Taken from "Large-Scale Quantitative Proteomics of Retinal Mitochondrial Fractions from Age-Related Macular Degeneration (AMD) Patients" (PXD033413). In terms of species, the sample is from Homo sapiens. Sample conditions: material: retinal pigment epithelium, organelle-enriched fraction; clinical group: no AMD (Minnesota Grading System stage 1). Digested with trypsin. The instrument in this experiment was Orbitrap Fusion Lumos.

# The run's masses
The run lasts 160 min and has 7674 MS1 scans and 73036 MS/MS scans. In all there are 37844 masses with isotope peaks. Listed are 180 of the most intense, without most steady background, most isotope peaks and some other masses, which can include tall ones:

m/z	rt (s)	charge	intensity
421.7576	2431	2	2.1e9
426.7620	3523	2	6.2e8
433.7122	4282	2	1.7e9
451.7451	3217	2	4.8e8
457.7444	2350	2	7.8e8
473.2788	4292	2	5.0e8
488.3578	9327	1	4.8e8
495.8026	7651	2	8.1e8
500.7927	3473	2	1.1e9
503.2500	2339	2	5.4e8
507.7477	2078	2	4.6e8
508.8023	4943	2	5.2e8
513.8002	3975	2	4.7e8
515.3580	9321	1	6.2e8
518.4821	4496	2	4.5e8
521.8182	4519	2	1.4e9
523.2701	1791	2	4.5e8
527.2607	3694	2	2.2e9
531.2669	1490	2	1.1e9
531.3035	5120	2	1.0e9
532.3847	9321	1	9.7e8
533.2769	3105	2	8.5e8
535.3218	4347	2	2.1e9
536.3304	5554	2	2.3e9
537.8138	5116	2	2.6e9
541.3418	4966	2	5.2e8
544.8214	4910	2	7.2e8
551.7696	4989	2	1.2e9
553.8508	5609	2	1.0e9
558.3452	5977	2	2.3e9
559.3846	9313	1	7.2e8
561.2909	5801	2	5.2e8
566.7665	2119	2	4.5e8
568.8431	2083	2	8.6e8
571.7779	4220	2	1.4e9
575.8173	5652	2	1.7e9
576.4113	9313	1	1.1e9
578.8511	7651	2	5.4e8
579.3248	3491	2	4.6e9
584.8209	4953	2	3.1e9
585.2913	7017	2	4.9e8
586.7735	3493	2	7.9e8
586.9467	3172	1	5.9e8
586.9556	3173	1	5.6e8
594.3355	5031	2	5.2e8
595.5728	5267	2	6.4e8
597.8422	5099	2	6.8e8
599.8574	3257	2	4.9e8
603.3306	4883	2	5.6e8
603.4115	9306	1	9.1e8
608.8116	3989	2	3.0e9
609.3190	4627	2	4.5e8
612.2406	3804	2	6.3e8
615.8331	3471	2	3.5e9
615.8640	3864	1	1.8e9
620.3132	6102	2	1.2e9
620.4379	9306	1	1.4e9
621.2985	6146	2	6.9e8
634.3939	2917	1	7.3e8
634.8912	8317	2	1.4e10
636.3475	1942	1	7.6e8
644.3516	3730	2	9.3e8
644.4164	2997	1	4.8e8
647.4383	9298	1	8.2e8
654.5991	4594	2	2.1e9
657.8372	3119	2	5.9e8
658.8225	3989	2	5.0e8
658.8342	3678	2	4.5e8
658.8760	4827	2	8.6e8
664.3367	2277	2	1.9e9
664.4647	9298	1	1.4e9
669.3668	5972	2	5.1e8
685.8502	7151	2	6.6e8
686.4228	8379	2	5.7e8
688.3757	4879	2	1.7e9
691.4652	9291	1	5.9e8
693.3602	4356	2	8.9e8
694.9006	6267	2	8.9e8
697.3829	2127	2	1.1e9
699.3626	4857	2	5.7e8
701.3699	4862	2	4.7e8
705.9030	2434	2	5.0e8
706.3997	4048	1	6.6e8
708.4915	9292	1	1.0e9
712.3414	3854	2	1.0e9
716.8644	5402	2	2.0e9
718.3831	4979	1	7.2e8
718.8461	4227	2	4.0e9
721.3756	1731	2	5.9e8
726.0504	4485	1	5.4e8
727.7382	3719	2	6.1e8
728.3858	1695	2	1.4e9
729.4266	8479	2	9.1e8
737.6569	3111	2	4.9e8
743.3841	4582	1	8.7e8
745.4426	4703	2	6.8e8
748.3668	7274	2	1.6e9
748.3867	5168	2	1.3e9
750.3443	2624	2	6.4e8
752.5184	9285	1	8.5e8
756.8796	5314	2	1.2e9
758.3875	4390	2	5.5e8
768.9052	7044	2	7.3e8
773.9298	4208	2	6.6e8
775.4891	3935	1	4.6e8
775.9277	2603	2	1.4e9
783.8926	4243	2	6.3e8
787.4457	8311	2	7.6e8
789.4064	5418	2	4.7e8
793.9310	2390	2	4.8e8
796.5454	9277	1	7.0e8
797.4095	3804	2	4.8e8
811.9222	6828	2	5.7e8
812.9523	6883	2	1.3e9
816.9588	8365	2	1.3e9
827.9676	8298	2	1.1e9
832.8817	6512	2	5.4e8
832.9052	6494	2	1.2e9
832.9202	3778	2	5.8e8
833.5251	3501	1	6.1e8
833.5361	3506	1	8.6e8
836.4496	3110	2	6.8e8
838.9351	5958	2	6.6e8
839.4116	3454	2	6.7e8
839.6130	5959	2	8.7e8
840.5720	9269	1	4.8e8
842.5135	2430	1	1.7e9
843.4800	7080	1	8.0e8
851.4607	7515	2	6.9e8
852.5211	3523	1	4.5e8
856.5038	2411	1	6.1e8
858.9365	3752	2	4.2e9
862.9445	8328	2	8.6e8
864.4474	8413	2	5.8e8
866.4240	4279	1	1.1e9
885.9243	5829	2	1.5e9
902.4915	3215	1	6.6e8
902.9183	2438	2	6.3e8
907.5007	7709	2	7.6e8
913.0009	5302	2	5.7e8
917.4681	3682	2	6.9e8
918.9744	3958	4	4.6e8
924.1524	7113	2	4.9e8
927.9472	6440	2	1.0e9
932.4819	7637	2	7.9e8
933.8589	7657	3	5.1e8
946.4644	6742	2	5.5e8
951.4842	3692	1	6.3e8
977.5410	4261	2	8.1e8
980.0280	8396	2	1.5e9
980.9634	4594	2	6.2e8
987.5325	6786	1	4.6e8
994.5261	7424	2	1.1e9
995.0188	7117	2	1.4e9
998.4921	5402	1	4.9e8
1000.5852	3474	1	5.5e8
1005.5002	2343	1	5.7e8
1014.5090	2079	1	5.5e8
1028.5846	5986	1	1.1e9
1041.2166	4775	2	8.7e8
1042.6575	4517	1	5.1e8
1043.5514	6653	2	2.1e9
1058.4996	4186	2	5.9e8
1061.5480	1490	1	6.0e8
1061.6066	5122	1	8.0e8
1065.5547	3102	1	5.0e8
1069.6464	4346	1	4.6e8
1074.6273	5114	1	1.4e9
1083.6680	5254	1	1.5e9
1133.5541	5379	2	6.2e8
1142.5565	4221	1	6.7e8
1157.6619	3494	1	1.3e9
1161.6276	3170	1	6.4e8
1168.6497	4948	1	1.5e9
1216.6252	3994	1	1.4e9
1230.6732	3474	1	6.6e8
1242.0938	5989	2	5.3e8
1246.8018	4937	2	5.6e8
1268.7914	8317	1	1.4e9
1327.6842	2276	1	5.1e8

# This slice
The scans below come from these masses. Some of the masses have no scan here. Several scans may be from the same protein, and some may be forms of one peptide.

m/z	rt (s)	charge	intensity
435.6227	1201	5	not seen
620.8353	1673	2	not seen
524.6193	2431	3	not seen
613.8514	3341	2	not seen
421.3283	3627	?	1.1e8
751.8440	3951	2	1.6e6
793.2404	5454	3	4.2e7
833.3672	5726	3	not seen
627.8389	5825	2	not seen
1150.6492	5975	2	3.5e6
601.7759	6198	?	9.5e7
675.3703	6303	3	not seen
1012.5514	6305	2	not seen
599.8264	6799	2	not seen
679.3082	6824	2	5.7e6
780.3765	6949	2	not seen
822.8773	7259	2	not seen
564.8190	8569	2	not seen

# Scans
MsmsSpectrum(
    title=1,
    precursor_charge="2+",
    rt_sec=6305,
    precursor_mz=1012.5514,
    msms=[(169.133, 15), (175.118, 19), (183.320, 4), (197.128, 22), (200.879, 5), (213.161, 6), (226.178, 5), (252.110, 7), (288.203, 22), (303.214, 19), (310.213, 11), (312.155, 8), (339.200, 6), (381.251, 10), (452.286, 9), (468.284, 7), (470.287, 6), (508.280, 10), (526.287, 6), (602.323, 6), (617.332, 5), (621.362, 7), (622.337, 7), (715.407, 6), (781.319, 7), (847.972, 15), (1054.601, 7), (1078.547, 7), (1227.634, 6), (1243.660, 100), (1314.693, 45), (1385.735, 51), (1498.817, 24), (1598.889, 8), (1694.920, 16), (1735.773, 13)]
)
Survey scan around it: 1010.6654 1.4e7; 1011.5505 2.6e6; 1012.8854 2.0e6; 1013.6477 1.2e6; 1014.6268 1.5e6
Ions assigned: int. PV-CO 169.133 | int. PV 197.128 | int. VI 213.161 | int. LPV 310.213 | b3-H2O 312.155 | int. PQI 339.200 | int. PVIA 381.251 | int. PVIAA 452.286 | y4-NH3 468.284 | b5-H2O 508.280 | b5 526.287 | b6-H2O 621.362 | y10^2 622.337 | y15^2 847.972 | b11-H2O 1078.547 | y10 1243.660 | y11 1314.693 | y12 1385.735 | y13 1498.817 | y15 1694.920
Sequences that fit:
1) ESLPVIAAPSMWTRPQIK [fairly confident]

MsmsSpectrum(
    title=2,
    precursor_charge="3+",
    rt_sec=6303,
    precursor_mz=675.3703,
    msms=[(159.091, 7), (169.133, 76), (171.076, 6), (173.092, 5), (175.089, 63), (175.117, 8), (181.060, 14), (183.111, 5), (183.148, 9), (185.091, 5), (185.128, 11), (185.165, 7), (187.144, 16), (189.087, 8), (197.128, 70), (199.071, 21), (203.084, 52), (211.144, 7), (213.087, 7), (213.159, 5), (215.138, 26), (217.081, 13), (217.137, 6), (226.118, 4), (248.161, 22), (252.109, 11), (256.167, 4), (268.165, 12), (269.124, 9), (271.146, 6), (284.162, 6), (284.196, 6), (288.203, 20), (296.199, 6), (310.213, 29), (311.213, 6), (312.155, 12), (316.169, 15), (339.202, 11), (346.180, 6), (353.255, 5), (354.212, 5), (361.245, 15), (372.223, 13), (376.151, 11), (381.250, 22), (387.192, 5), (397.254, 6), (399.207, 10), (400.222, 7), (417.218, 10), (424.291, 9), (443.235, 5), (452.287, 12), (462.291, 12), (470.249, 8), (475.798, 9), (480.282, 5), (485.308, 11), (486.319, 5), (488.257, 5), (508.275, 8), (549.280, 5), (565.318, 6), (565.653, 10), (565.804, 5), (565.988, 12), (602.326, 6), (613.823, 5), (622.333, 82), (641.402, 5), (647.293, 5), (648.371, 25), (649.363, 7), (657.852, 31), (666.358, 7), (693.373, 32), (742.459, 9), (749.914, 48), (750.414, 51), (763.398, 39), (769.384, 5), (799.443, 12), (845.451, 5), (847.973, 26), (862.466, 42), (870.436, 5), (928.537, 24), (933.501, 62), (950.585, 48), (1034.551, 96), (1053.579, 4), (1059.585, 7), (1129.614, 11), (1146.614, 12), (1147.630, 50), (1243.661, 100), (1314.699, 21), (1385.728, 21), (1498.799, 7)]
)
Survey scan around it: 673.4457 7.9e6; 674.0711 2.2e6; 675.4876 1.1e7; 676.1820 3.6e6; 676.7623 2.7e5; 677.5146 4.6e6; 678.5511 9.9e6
Same neutral mass as scan 1, at another charge and at about the same time. Shared peaks include that scan's y10, y10^2, y11, y12, y13 and y15^2.
Ions assigned: Imm-W 159.091 | a2 189.087 | b2-H2O 199.071 | b2 217.081 | int. IAA 256.167 | int. VIA 284.196 | int. LPV 310.213 | b3-H2O 312.155 | int. PQI 339.202 | int. PVIA 381.250 | int. PVIAA 452.287 | y4 485.308 | b5-H2O 508.275 | y15^3 565.653 | y15^3 13C 565.988 | y10-NH3^2 613.823 | y10^2 622.333 | y5 641.402 | y11^2 657.852 | y12^2 693.373 | y6 742.459 | y13^2 749.914 | y13^2 13C 750.414 | y14^2 799.443 | y15^2 847.973 | y7 928.537 | y8 1059.585 | y9 1146.614 | y10 1243.661 | y11 1314.699 | y12 1385.728 | y13 1498.799
Sequences that fit:
1) ESLPVIAAPSMWTRPQIK [confident]
Looks chimeric with: AMLTAVDWTLTK (2+, m/z 675.36): b2 203.084 | y2 248.161 | b3 316.169 | y3 361.245 | b4 417.218 | y4 462.291 | y5 648.371 | y6 763.398 | y7 862.466 | y8 933.501 | y9 1034.551 | y10 1147.630

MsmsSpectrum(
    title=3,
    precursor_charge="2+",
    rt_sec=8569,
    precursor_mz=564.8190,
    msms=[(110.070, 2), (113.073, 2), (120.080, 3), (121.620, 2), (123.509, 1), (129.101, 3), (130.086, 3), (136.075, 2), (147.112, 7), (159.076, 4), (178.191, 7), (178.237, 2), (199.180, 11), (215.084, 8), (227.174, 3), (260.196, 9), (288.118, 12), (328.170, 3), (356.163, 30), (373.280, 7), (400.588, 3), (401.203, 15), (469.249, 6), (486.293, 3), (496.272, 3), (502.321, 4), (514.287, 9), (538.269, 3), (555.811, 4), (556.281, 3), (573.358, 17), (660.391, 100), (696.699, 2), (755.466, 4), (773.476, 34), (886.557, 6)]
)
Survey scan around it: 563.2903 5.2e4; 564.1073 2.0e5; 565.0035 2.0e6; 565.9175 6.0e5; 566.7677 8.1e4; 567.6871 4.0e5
Ions assigned: y1-H2O 129.101 | y1-NH3 130.086 | y1 147.112 | int. SA 159.076 | int. LL-CO 199.180 | a2 215.084 | int. LL 227.174 | y2 260.196 | int. SAE 288.118 | a3 328.170 | b3 356.163 | y3 373.280 | int. LSAE 401.203 | b4 469.249 | y4 502.321 | b5-H2O 538.269 | p-H2O^2 555.811 | b5 556.281 | y5 573.358 | y6 660.391 | y7-H2O 755.466 | y7 773.476 | y8 886.557
Sequences that fit:
1) C[+39.9949]VLLSAELLK [leaning]

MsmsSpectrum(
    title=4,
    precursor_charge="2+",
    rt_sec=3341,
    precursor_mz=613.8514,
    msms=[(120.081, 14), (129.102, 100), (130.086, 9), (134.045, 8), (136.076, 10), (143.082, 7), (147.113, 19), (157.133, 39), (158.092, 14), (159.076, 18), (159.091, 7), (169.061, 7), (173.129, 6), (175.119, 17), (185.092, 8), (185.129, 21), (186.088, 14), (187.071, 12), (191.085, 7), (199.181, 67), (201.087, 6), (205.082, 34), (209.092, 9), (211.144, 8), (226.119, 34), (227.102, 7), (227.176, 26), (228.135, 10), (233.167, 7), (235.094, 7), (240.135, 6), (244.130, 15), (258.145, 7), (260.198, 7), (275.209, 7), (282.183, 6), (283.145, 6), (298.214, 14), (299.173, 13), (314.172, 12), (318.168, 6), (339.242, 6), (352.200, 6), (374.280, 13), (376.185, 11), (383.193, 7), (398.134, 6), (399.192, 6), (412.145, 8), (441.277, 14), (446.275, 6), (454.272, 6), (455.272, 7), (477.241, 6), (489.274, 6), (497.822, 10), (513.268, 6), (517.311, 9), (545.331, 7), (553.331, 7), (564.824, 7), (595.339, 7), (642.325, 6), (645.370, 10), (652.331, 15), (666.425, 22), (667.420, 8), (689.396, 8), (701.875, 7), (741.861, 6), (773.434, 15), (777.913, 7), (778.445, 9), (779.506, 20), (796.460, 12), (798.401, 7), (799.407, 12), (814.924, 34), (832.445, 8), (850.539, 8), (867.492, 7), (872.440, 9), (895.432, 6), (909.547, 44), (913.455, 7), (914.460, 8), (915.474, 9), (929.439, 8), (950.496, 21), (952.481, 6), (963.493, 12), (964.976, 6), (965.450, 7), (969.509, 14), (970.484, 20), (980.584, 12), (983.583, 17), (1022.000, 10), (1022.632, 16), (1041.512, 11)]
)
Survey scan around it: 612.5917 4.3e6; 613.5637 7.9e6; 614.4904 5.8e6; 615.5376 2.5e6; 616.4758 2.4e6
Ions assigned: y1 134.045 | y2-H2O 187.071 | y2 205.082 | b2-H2O 226.119 | b2-NH3 227.102 | b2 244.130 | y3 318.168 | b8-H2O^2 446.275 | b4 454.272 | b8^2 455.272 | y7 773.434 | b7-H2O 778.445 | b7 796.460 | b8 909.547 | y9 983.583 | b9 1022.632
Sequences that fit:
1) DKPLKDVIIAD [confident]

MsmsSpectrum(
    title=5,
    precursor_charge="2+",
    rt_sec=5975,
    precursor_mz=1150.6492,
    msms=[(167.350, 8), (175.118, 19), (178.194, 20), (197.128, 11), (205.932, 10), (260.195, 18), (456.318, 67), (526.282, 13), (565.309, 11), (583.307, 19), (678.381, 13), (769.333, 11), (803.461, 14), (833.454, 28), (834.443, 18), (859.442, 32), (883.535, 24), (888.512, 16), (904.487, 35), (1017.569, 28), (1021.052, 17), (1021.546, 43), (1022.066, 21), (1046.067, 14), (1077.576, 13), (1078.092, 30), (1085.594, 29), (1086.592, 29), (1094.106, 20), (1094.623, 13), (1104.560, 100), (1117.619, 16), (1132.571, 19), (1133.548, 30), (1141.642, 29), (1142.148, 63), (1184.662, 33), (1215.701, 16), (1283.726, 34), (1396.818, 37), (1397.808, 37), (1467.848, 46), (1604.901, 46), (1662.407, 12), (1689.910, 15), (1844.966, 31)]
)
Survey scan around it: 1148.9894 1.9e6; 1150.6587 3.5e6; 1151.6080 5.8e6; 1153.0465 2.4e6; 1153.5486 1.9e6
Ions assigned: int. VP 197.128 | y2 260.195 | y4 456.318 | b5 526.282 | b6 583.307 | b7-H2O 678.381 | b8 833.454 | y8 883.535 | b9 904.487 | b10 1017.569 | b20^2 1021.052 | y10 1085.594 | y10 13C 1086.592 | y21^2 1094.106 | p-H2O^2 1141.642 | p-NH3^2 1142.148 | y11 1184.662 | b12 1215.701 | y12 1283.726 | y13 1396.818 | y14 1467.848 | y15 1604.901 | b18 1844.966
Sequences that fit:
1) LPSVEGLHAIVVSDRDGVPVIK [confident]

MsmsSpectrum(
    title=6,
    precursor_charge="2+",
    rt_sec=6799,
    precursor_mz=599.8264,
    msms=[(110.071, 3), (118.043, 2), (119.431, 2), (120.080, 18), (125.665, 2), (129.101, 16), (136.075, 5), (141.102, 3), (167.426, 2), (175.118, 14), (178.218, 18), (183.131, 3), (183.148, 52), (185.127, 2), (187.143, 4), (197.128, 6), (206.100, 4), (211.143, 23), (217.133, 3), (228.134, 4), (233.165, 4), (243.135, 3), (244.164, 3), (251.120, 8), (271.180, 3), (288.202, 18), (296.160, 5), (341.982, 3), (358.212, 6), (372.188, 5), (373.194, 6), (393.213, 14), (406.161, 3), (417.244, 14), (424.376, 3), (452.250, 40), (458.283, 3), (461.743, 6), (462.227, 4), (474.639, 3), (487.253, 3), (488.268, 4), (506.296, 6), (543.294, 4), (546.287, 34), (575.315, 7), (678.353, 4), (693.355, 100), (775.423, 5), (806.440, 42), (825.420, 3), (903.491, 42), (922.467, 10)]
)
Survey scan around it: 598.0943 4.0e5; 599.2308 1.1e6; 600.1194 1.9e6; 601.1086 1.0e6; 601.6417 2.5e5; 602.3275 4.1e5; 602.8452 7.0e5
Ions assigned: Imm-F 120.080 | y1 175.118 | int. PL-CO 183.148 | int. LA 185.127 | a2 197.128 | int. PL 211.143 | int. EL 243.135 | y2 288.202 | b3 296.160 | int. PLF 358.212 | b4 393.213 | int. FEE 406.161 | y3 417.244 | y7^2 452.250 | int. PLFE 487.253 | b5 506.296 | y4 546.287 | y5 693.355 | y6 806.440 | y7 903.491
Sequences that fit:
1) [-18.0106]-ELAPLFEELR [leaning]

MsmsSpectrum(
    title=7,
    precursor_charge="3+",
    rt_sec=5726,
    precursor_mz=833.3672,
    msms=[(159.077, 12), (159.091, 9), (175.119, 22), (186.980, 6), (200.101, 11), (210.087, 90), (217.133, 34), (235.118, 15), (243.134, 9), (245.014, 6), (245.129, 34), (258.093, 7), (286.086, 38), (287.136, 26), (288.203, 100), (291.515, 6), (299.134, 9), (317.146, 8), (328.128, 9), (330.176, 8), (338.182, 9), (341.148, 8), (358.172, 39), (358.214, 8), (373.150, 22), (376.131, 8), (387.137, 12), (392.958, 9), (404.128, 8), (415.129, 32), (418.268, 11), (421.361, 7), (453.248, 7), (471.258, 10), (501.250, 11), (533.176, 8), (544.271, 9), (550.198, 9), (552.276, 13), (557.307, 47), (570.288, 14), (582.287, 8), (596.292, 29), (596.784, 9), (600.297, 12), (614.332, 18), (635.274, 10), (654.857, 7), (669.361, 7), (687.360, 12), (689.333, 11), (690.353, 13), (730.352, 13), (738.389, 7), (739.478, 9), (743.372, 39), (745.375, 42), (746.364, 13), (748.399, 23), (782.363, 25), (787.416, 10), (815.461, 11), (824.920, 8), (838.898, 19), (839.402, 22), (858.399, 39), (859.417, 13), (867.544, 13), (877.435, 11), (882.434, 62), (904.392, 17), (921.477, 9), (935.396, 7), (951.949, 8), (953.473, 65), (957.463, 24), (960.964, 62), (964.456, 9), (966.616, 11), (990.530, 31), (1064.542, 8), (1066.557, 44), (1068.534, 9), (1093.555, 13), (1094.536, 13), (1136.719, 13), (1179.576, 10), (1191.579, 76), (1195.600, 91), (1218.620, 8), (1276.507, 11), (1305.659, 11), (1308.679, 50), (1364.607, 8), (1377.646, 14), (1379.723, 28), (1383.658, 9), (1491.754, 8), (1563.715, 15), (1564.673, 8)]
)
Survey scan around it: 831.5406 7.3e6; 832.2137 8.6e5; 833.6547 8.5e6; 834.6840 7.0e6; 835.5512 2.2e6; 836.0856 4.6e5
Ions assigned: y1 175.119 | a3 258.093 | b3 286.086 | y2 288.203 | int. GEPG 341.148 | int. PFI 358.214 | a4 387.137 | b4 415.129 | y5 557.307 | y11^2 596.292 | y13^2 689.333 | y7 743.372 | y15^2 782.363 | y16^2 838.898 | y16^2 13C 839.402 | y8 858.399 | b8 935.396 | y18-H2O^2 951.949 | y9 957.463 | y18^2 960.964 | y10 1094.536 | y11 1191.579 | y13 1377.646 | y15 1563.715
Sequences that fit:
1) D[-18.0106]GMEYPFIGEGEPHVDGEPGDLR [fairly confident]

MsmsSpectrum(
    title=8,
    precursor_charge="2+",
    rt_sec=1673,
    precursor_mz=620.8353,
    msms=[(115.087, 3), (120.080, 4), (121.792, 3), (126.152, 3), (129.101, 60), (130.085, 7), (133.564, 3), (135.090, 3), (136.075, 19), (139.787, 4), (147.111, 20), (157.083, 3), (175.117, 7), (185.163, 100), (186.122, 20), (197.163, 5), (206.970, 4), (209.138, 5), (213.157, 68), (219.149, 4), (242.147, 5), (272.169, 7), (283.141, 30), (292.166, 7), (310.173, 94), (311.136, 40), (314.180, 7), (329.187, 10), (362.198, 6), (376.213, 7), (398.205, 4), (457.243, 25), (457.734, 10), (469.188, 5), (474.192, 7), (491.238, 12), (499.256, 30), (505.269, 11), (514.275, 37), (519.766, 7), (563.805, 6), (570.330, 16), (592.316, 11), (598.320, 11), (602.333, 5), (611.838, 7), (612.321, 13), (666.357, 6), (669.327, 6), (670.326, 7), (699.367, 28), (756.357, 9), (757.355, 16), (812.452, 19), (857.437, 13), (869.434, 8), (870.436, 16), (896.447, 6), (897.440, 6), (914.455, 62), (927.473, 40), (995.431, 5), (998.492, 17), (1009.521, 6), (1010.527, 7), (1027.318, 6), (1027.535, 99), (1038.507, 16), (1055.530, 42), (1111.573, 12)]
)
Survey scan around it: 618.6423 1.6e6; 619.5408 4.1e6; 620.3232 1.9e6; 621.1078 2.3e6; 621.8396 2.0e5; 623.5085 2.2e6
Ions assigned: y1 175.117 | b2 186.122 | y2 272.169 | b3 314.180 | y3 329.187 | y4 457.243 | y9-NH3^2 519.766 | y5 570.330 | y10^2 592.316 | p-NH3^2 612.321 | y6 699.367 | y7 812.452 | y8 927.473 | y9-NH3 1038.507 | y9 1055.530
Sequences that fit:
1) GKQDLEIQGPR [confident]

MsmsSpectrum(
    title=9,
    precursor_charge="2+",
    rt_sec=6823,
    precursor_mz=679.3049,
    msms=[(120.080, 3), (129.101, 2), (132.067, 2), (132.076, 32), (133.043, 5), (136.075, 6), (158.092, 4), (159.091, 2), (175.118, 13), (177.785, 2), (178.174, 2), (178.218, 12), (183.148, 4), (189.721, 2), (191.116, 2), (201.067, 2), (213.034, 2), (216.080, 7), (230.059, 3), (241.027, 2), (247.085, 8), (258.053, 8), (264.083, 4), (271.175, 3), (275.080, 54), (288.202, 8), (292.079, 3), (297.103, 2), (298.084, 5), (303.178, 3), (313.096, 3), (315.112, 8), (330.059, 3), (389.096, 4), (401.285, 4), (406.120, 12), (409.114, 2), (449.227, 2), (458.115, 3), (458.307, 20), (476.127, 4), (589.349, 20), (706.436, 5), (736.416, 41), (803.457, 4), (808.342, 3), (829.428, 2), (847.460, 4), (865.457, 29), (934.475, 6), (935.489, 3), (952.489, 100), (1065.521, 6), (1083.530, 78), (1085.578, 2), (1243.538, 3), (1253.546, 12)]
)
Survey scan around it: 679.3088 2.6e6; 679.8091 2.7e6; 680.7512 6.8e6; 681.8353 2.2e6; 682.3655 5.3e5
Ions assigned: Imm-F 120.080 | Imm-C(cam) 133.043 | y1-NH3 158.092 | y1 175.118 | a2 247.085 | b2-NH3 258.053 | int. C[+57.0215]M-CO 264.083 | y2-NH3 271.175 | b2 275.080 | y2 288.202 | int. C[+57.0215]M 292.079 | b3-NH3 389.096 | y3 401.285 | b3 406.120 | y4 458.307 | b4-NH3 476.127 | y5 589.349 | y6 736.416 | y7 865.457 | y8-H2O 934.475 | y8 952.489 | y9-H2O 1065.521 | y9 1083.530
Sequences that fit:
1) NC[+57.0215]MSEFMGLIR [confident]

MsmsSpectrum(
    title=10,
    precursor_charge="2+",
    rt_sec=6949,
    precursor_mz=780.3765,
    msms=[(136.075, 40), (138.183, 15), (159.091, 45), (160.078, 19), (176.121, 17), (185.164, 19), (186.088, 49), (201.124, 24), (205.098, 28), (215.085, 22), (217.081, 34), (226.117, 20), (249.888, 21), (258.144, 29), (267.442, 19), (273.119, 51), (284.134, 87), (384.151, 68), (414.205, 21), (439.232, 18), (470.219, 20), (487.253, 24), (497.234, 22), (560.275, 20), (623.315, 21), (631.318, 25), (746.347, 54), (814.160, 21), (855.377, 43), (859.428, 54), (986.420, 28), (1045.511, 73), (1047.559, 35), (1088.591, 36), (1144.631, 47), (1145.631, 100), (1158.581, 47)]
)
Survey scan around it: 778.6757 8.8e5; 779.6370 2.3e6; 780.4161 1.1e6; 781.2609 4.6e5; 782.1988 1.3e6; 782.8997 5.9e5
Ions assigned: Imm-Y 136.075 | Imm-W 159.091 | int. GQ 186.088 | b2 217.081 | int. SGQ 273.119 | y2 284.134 | b4-H2O 384.151 | b5-H2O 497.234 | y4 560.275 | y5 631.318 | y6 746.347 | y7 859.428 | y8 1045.511 | y9 1158.581
Sequences that fit:
1) ESGQLWLDAYLHQ [confident]

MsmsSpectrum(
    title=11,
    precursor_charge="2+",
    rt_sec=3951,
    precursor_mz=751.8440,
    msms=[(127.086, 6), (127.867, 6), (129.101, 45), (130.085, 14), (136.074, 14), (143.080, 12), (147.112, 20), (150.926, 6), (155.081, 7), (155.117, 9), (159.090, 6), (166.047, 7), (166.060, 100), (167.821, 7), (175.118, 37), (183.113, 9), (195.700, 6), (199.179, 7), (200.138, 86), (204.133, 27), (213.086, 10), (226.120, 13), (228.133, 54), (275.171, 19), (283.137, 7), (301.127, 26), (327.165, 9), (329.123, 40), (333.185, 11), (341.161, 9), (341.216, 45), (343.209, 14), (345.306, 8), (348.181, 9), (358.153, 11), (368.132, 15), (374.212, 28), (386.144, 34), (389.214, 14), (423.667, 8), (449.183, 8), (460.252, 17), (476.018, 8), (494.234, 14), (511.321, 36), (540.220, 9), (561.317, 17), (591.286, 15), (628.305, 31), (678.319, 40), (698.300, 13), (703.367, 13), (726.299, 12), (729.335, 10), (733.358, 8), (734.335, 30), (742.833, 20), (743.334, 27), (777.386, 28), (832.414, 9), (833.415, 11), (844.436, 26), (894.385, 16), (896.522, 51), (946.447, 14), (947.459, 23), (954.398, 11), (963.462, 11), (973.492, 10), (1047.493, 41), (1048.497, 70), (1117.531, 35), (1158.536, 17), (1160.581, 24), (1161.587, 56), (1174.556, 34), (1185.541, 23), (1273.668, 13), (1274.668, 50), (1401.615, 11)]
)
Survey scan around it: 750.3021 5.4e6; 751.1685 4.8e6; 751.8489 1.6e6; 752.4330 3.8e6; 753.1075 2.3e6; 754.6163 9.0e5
Ions assigned: y1-H2O 129.101 | y1-NH3 130.085 | Imm-Y 136.074 | y1 147.112 | Imm-W 159.090 | b1 166.060 | y2 204.133 | y3 275.171 | a2 301.127 | b2 329.123 | int. PGW 341.161 | a3 358.153 | b3-H2O 368.132 | b3 386.144 | y4 389.214 | y5 460.252 | b5 540.220 | y6 591.286 | y7 678.319 | a6 698.300 | b6 726.299 | p-H2O^2 742.833 | p-NH3^2 743.334 | y8 777.386 | b8-H2O 894.385 | y9-NH3 946.447 | y9 963.462 | y11 1117.531 | y12 1174.556
Sequences that fit:
1) [+27.9949]-HYGPGWVSMANAGK [fairly confident]

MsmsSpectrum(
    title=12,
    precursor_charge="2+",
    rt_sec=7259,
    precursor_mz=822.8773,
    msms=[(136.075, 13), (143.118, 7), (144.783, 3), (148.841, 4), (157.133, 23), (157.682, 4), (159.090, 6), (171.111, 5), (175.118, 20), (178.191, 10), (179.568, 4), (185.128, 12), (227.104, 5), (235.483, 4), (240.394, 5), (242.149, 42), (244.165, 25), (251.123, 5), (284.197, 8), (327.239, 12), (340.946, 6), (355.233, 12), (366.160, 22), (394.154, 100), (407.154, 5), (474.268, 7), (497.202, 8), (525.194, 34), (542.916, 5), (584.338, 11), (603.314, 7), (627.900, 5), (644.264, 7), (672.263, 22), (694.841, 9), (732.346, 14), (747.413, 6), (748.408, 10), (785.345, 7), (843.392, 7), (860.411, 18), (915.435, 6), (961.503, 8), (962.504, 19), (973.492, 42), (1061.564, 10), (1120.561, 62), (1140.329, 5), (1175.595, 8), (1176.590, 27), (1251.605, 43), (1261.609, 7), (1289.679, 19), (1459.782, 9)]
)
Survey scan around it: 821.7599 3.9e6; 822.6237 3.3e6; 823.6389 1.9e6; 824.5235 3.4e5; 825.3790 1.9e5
Ions assigned: int. AI-CO 157.133 | y1 175.118 | int. AI 185.128 | int. LQ 242.149 | a3 366.160 | b3 394.154 | y4 474.268 | a4 497.202 | b4 525.194 | y5 603.314 | a5 644.264 | b5 672.263 | y11^2 694.841 | y6 732.346 | b6 785.345 | y7-NH3 843.392 | y7 860.411 | y8 973.492 | y9 1120.561 | y10 1251.605
Sequences that fit:
1) C[+39.9949]LHMFLQEEAIDR [leaning]

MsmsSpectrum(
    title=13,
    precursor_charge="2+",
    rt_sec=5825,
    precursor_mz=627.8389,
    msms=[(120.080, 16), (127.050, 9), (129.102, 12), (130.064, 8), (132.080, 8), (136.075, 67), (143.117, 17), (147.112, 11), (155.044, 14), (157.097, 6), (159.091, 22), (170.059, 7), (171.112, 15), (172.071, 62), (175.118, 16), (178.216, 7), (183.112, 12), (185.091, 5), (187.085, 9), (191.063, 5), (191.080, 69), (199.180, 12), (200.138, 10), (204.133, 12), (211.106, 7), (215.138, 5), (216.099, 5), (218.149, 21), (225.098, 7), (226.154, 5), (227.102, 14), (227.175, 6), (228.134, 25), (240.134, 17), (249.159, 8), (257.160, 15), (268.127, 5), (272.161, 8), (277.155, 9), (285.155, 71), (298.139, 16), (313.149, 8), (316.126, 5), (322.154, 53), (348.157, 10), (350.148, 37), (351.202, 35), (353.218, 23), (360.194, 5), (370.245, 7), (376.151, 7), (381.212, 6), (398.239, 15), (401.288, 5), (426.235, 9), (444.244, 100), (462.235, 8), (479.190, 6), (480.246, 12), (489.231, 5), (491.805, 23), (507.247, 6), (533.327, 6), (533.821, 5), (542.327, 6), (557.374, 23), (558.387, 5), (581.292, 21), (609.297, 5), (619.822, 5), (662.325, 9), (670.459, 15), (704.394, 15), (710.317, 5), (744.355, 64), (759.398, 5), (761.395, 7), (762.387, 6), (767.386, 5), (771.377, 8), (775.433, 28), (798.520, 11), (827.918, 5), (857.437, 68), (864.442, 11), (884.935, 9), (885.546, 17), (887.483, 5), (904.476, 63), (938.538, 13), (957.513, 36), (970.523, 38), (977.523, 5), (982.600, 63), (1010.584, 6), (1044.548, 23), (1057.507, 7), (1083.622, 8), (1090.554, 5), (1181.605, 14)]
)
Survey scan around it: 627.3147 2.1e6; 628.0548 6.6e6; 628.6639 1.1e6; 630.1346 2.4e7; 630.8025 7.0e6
Ions assigned: Imm-F 120.080 | y1-H2O 129.102 | Imm-Y 136.075 | y1 147.112 | b2-NH3 155.044 | b2 172.071 | y2 204.133 | a3 257.160 | b3-NH3 268.127 | b3 285.155 | y3 351.202 | a4 370.245 | b4-NH3 381.212 | b4 398.239 | y4-H2O 462.235 | y4 480.246 | int. IYTE 507.247 | y5 581.292 | y6 744.355 | b7 775.433 | y7 857.437 | b8 904.476 | y8 970.523 | b10-H2O 1090.554
Sequences that fit:
1) GNLLIYTEFGK [confident]

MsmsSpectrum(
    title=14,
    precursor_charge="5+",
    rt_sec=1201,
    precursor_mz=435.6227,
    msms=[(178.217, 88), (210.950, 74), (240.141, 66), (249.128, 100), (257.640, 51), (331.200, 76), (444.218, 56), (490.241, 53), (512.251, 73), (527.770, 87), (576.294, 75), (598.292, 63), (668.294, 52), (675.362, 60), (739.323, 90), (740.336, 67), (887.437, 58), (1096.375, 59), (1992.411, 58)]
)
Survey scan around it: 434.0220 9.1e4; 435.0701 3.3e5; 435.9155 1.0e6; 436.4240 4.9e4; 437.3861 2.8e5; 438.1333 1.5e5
Ions assigned: b4-NH3^2 249.128 | b4^2 257.640 | y3 331.200 | b9^2 512.251 | y9^2 527.770 | y10^2 576.294 | b5-NH3 598.292
Sequences that fit:
1) KRNDTVGDHPAQMQHKPSK [tentative]

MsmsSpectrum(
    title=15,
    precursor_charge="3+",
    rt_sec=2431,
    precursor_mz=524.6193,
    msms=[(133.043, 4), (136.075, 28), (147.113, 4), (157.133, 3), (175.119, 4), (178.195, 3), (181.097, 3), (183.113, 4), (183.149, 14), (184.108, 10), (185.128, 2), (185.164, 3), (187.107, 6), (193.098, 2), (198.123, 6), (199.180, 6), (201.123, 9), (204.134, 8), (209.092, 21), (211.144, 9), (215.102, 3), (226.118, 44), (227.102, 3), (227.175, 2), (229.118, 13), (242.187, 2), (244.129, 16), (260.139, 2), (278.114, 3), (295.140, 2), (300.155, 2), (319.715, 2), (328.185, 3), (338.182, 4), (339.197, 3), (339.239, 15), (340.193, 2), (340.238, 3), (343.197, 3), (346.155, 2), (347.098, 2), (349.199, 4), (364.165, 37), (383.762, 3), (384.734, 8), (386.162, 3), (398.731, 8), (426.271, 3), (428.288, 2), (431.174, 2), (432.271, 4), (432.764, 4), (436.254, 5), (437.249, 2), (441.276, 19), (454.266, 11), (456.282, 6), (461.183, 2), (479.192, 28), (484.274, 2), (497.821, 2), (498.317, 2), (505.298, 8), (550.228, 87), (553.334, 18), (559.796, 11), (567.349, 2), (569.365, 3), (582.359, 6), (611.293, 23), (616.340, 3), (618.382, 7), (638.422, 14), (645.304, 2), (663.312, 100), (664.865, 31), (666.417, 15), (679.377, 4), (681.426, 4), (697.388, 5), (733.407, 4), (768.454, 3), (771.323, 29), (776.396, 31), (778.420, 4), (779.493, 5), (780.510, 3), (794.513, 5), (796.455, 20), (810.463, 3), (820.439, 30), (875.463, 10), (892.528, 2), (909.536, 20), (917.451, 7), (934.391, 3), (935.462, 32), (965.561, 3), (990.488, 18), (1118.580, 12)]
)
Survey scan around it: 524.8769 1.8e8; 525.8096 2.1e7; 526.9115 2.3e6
Against scan 4, this peptide measures about 345.15 Da heavier. The peaks in common include that scan's b2, b4, b7 and b8. Moved by the same mass: that scan's y1 to 479.192 (y4 here), y2 to 550.228 (y5 here), y3 to 663.312 (y6 here), y7 to 1118.580 (y10 here).
Ions assigned: Imm-C(cam) 133.043 | y1 147.113 | int. IA-CO 157.133 | int. PL-CO 183.149 | int. IA 185.128 | y2-NH3 187.107 | int. II-CO 199.180 | y2 204.134 | int. PL 211.144 | int. DV 215.102 | b2-H2O 226.118 | b2-NH3 227.102 | int. II 227.175 | int. LK 242.187 | b2 244.129 | int. IAD 300.155 | int. DVI 328.185 | int. KPL 339.239 | b6-H2O^2 340.193 | int. KDV 343.197 | y3-H2O 346.155 | b6^2 349.199 | y3 364.165 | b7^2 398.731 | a4 426.271 | b4-H2O 436.254 | b4 454.266 | int. LKDV 456.282 | y4-H2O 461.183 | y4 479.192 | y5 550.228 | int. PLKDV 553.334 | y10^2 559.796 | b5 582.359 | y11^2 616.340 | y6-H2O 645.304 | y6 663.312 | y12^2 664.865 | int. PLKDVI 666.417 | b6-H2O 679.377 | b6 697.388 | y7 776.396 | b7 796.455 | y8 875.463 | b8 909.536 | y9 990.488 | y10 1118.580
Sequences that fit:
1) DKPLKDVIIADC[+57.0215]GK [confident]

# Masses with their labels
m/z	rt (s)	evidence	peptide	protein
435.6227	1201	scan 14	KRNDTVGDHPAQMQHKPSK (uncertain)	CNST, if the peptide is right
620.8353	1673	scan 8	GKQDLEIQGPR	TRAPPC8
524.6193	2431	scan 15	DKPLKDVIIADC[+57.0215]GK	PPIB
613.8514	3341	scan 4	DKPLKDVIIAD	PPIB
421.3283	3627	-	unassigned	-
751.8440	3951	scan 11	[+27.9949]-HYGPGWVSMANAGK	PPIB
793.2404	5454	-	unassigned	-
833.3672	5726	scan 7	D[-18.0106]GMEYPFIGEGEPHVDGEPGDLR	DNAJB11
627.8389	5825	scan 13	GNLLIYTEFGK	HGD
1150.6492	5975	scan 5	LPSVEGLHAIVVSDRDGVPVIK	LAMTOR3
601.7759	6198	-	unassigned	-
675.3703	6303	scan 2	ESLPVIAAPSMWTRPQIK	ACBD3
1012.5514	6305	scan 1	ESLPVIAAPSMWTRPQIK	ACBD3
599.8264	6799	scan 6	[-18.0106]-ELAPLFEELR (uncertain)	LAMTOR3, if the peptide is right
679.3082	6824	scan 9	NC[+57.0215]MSEFMGLIR	HGD
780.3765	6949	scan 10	ESGQLWLDAYLHQ	FADS1
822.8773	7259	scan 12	C[+39.9949]LHMFLQEEAIDR (uncertain)	SNX12, if the peptide is right
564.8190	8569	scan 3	C[+39.9949]VLLSAELLK (uncertain)	TRAPPC8, if the peptide is right

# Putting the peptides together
- Scans 4, 11 and 15: 3 peptides of Peptidyl-prolyl cis-trans isomerase B (PPIB, P23284). These scans cover residues 132-145 and 191-204 of its 216 residues.
- Scans 9 and 13: 2 peptides of Homogentisate 1,2-dioxygenase (HGD, Q93099). These scans cover residues 161-171 and 337-347 of its 445 residues.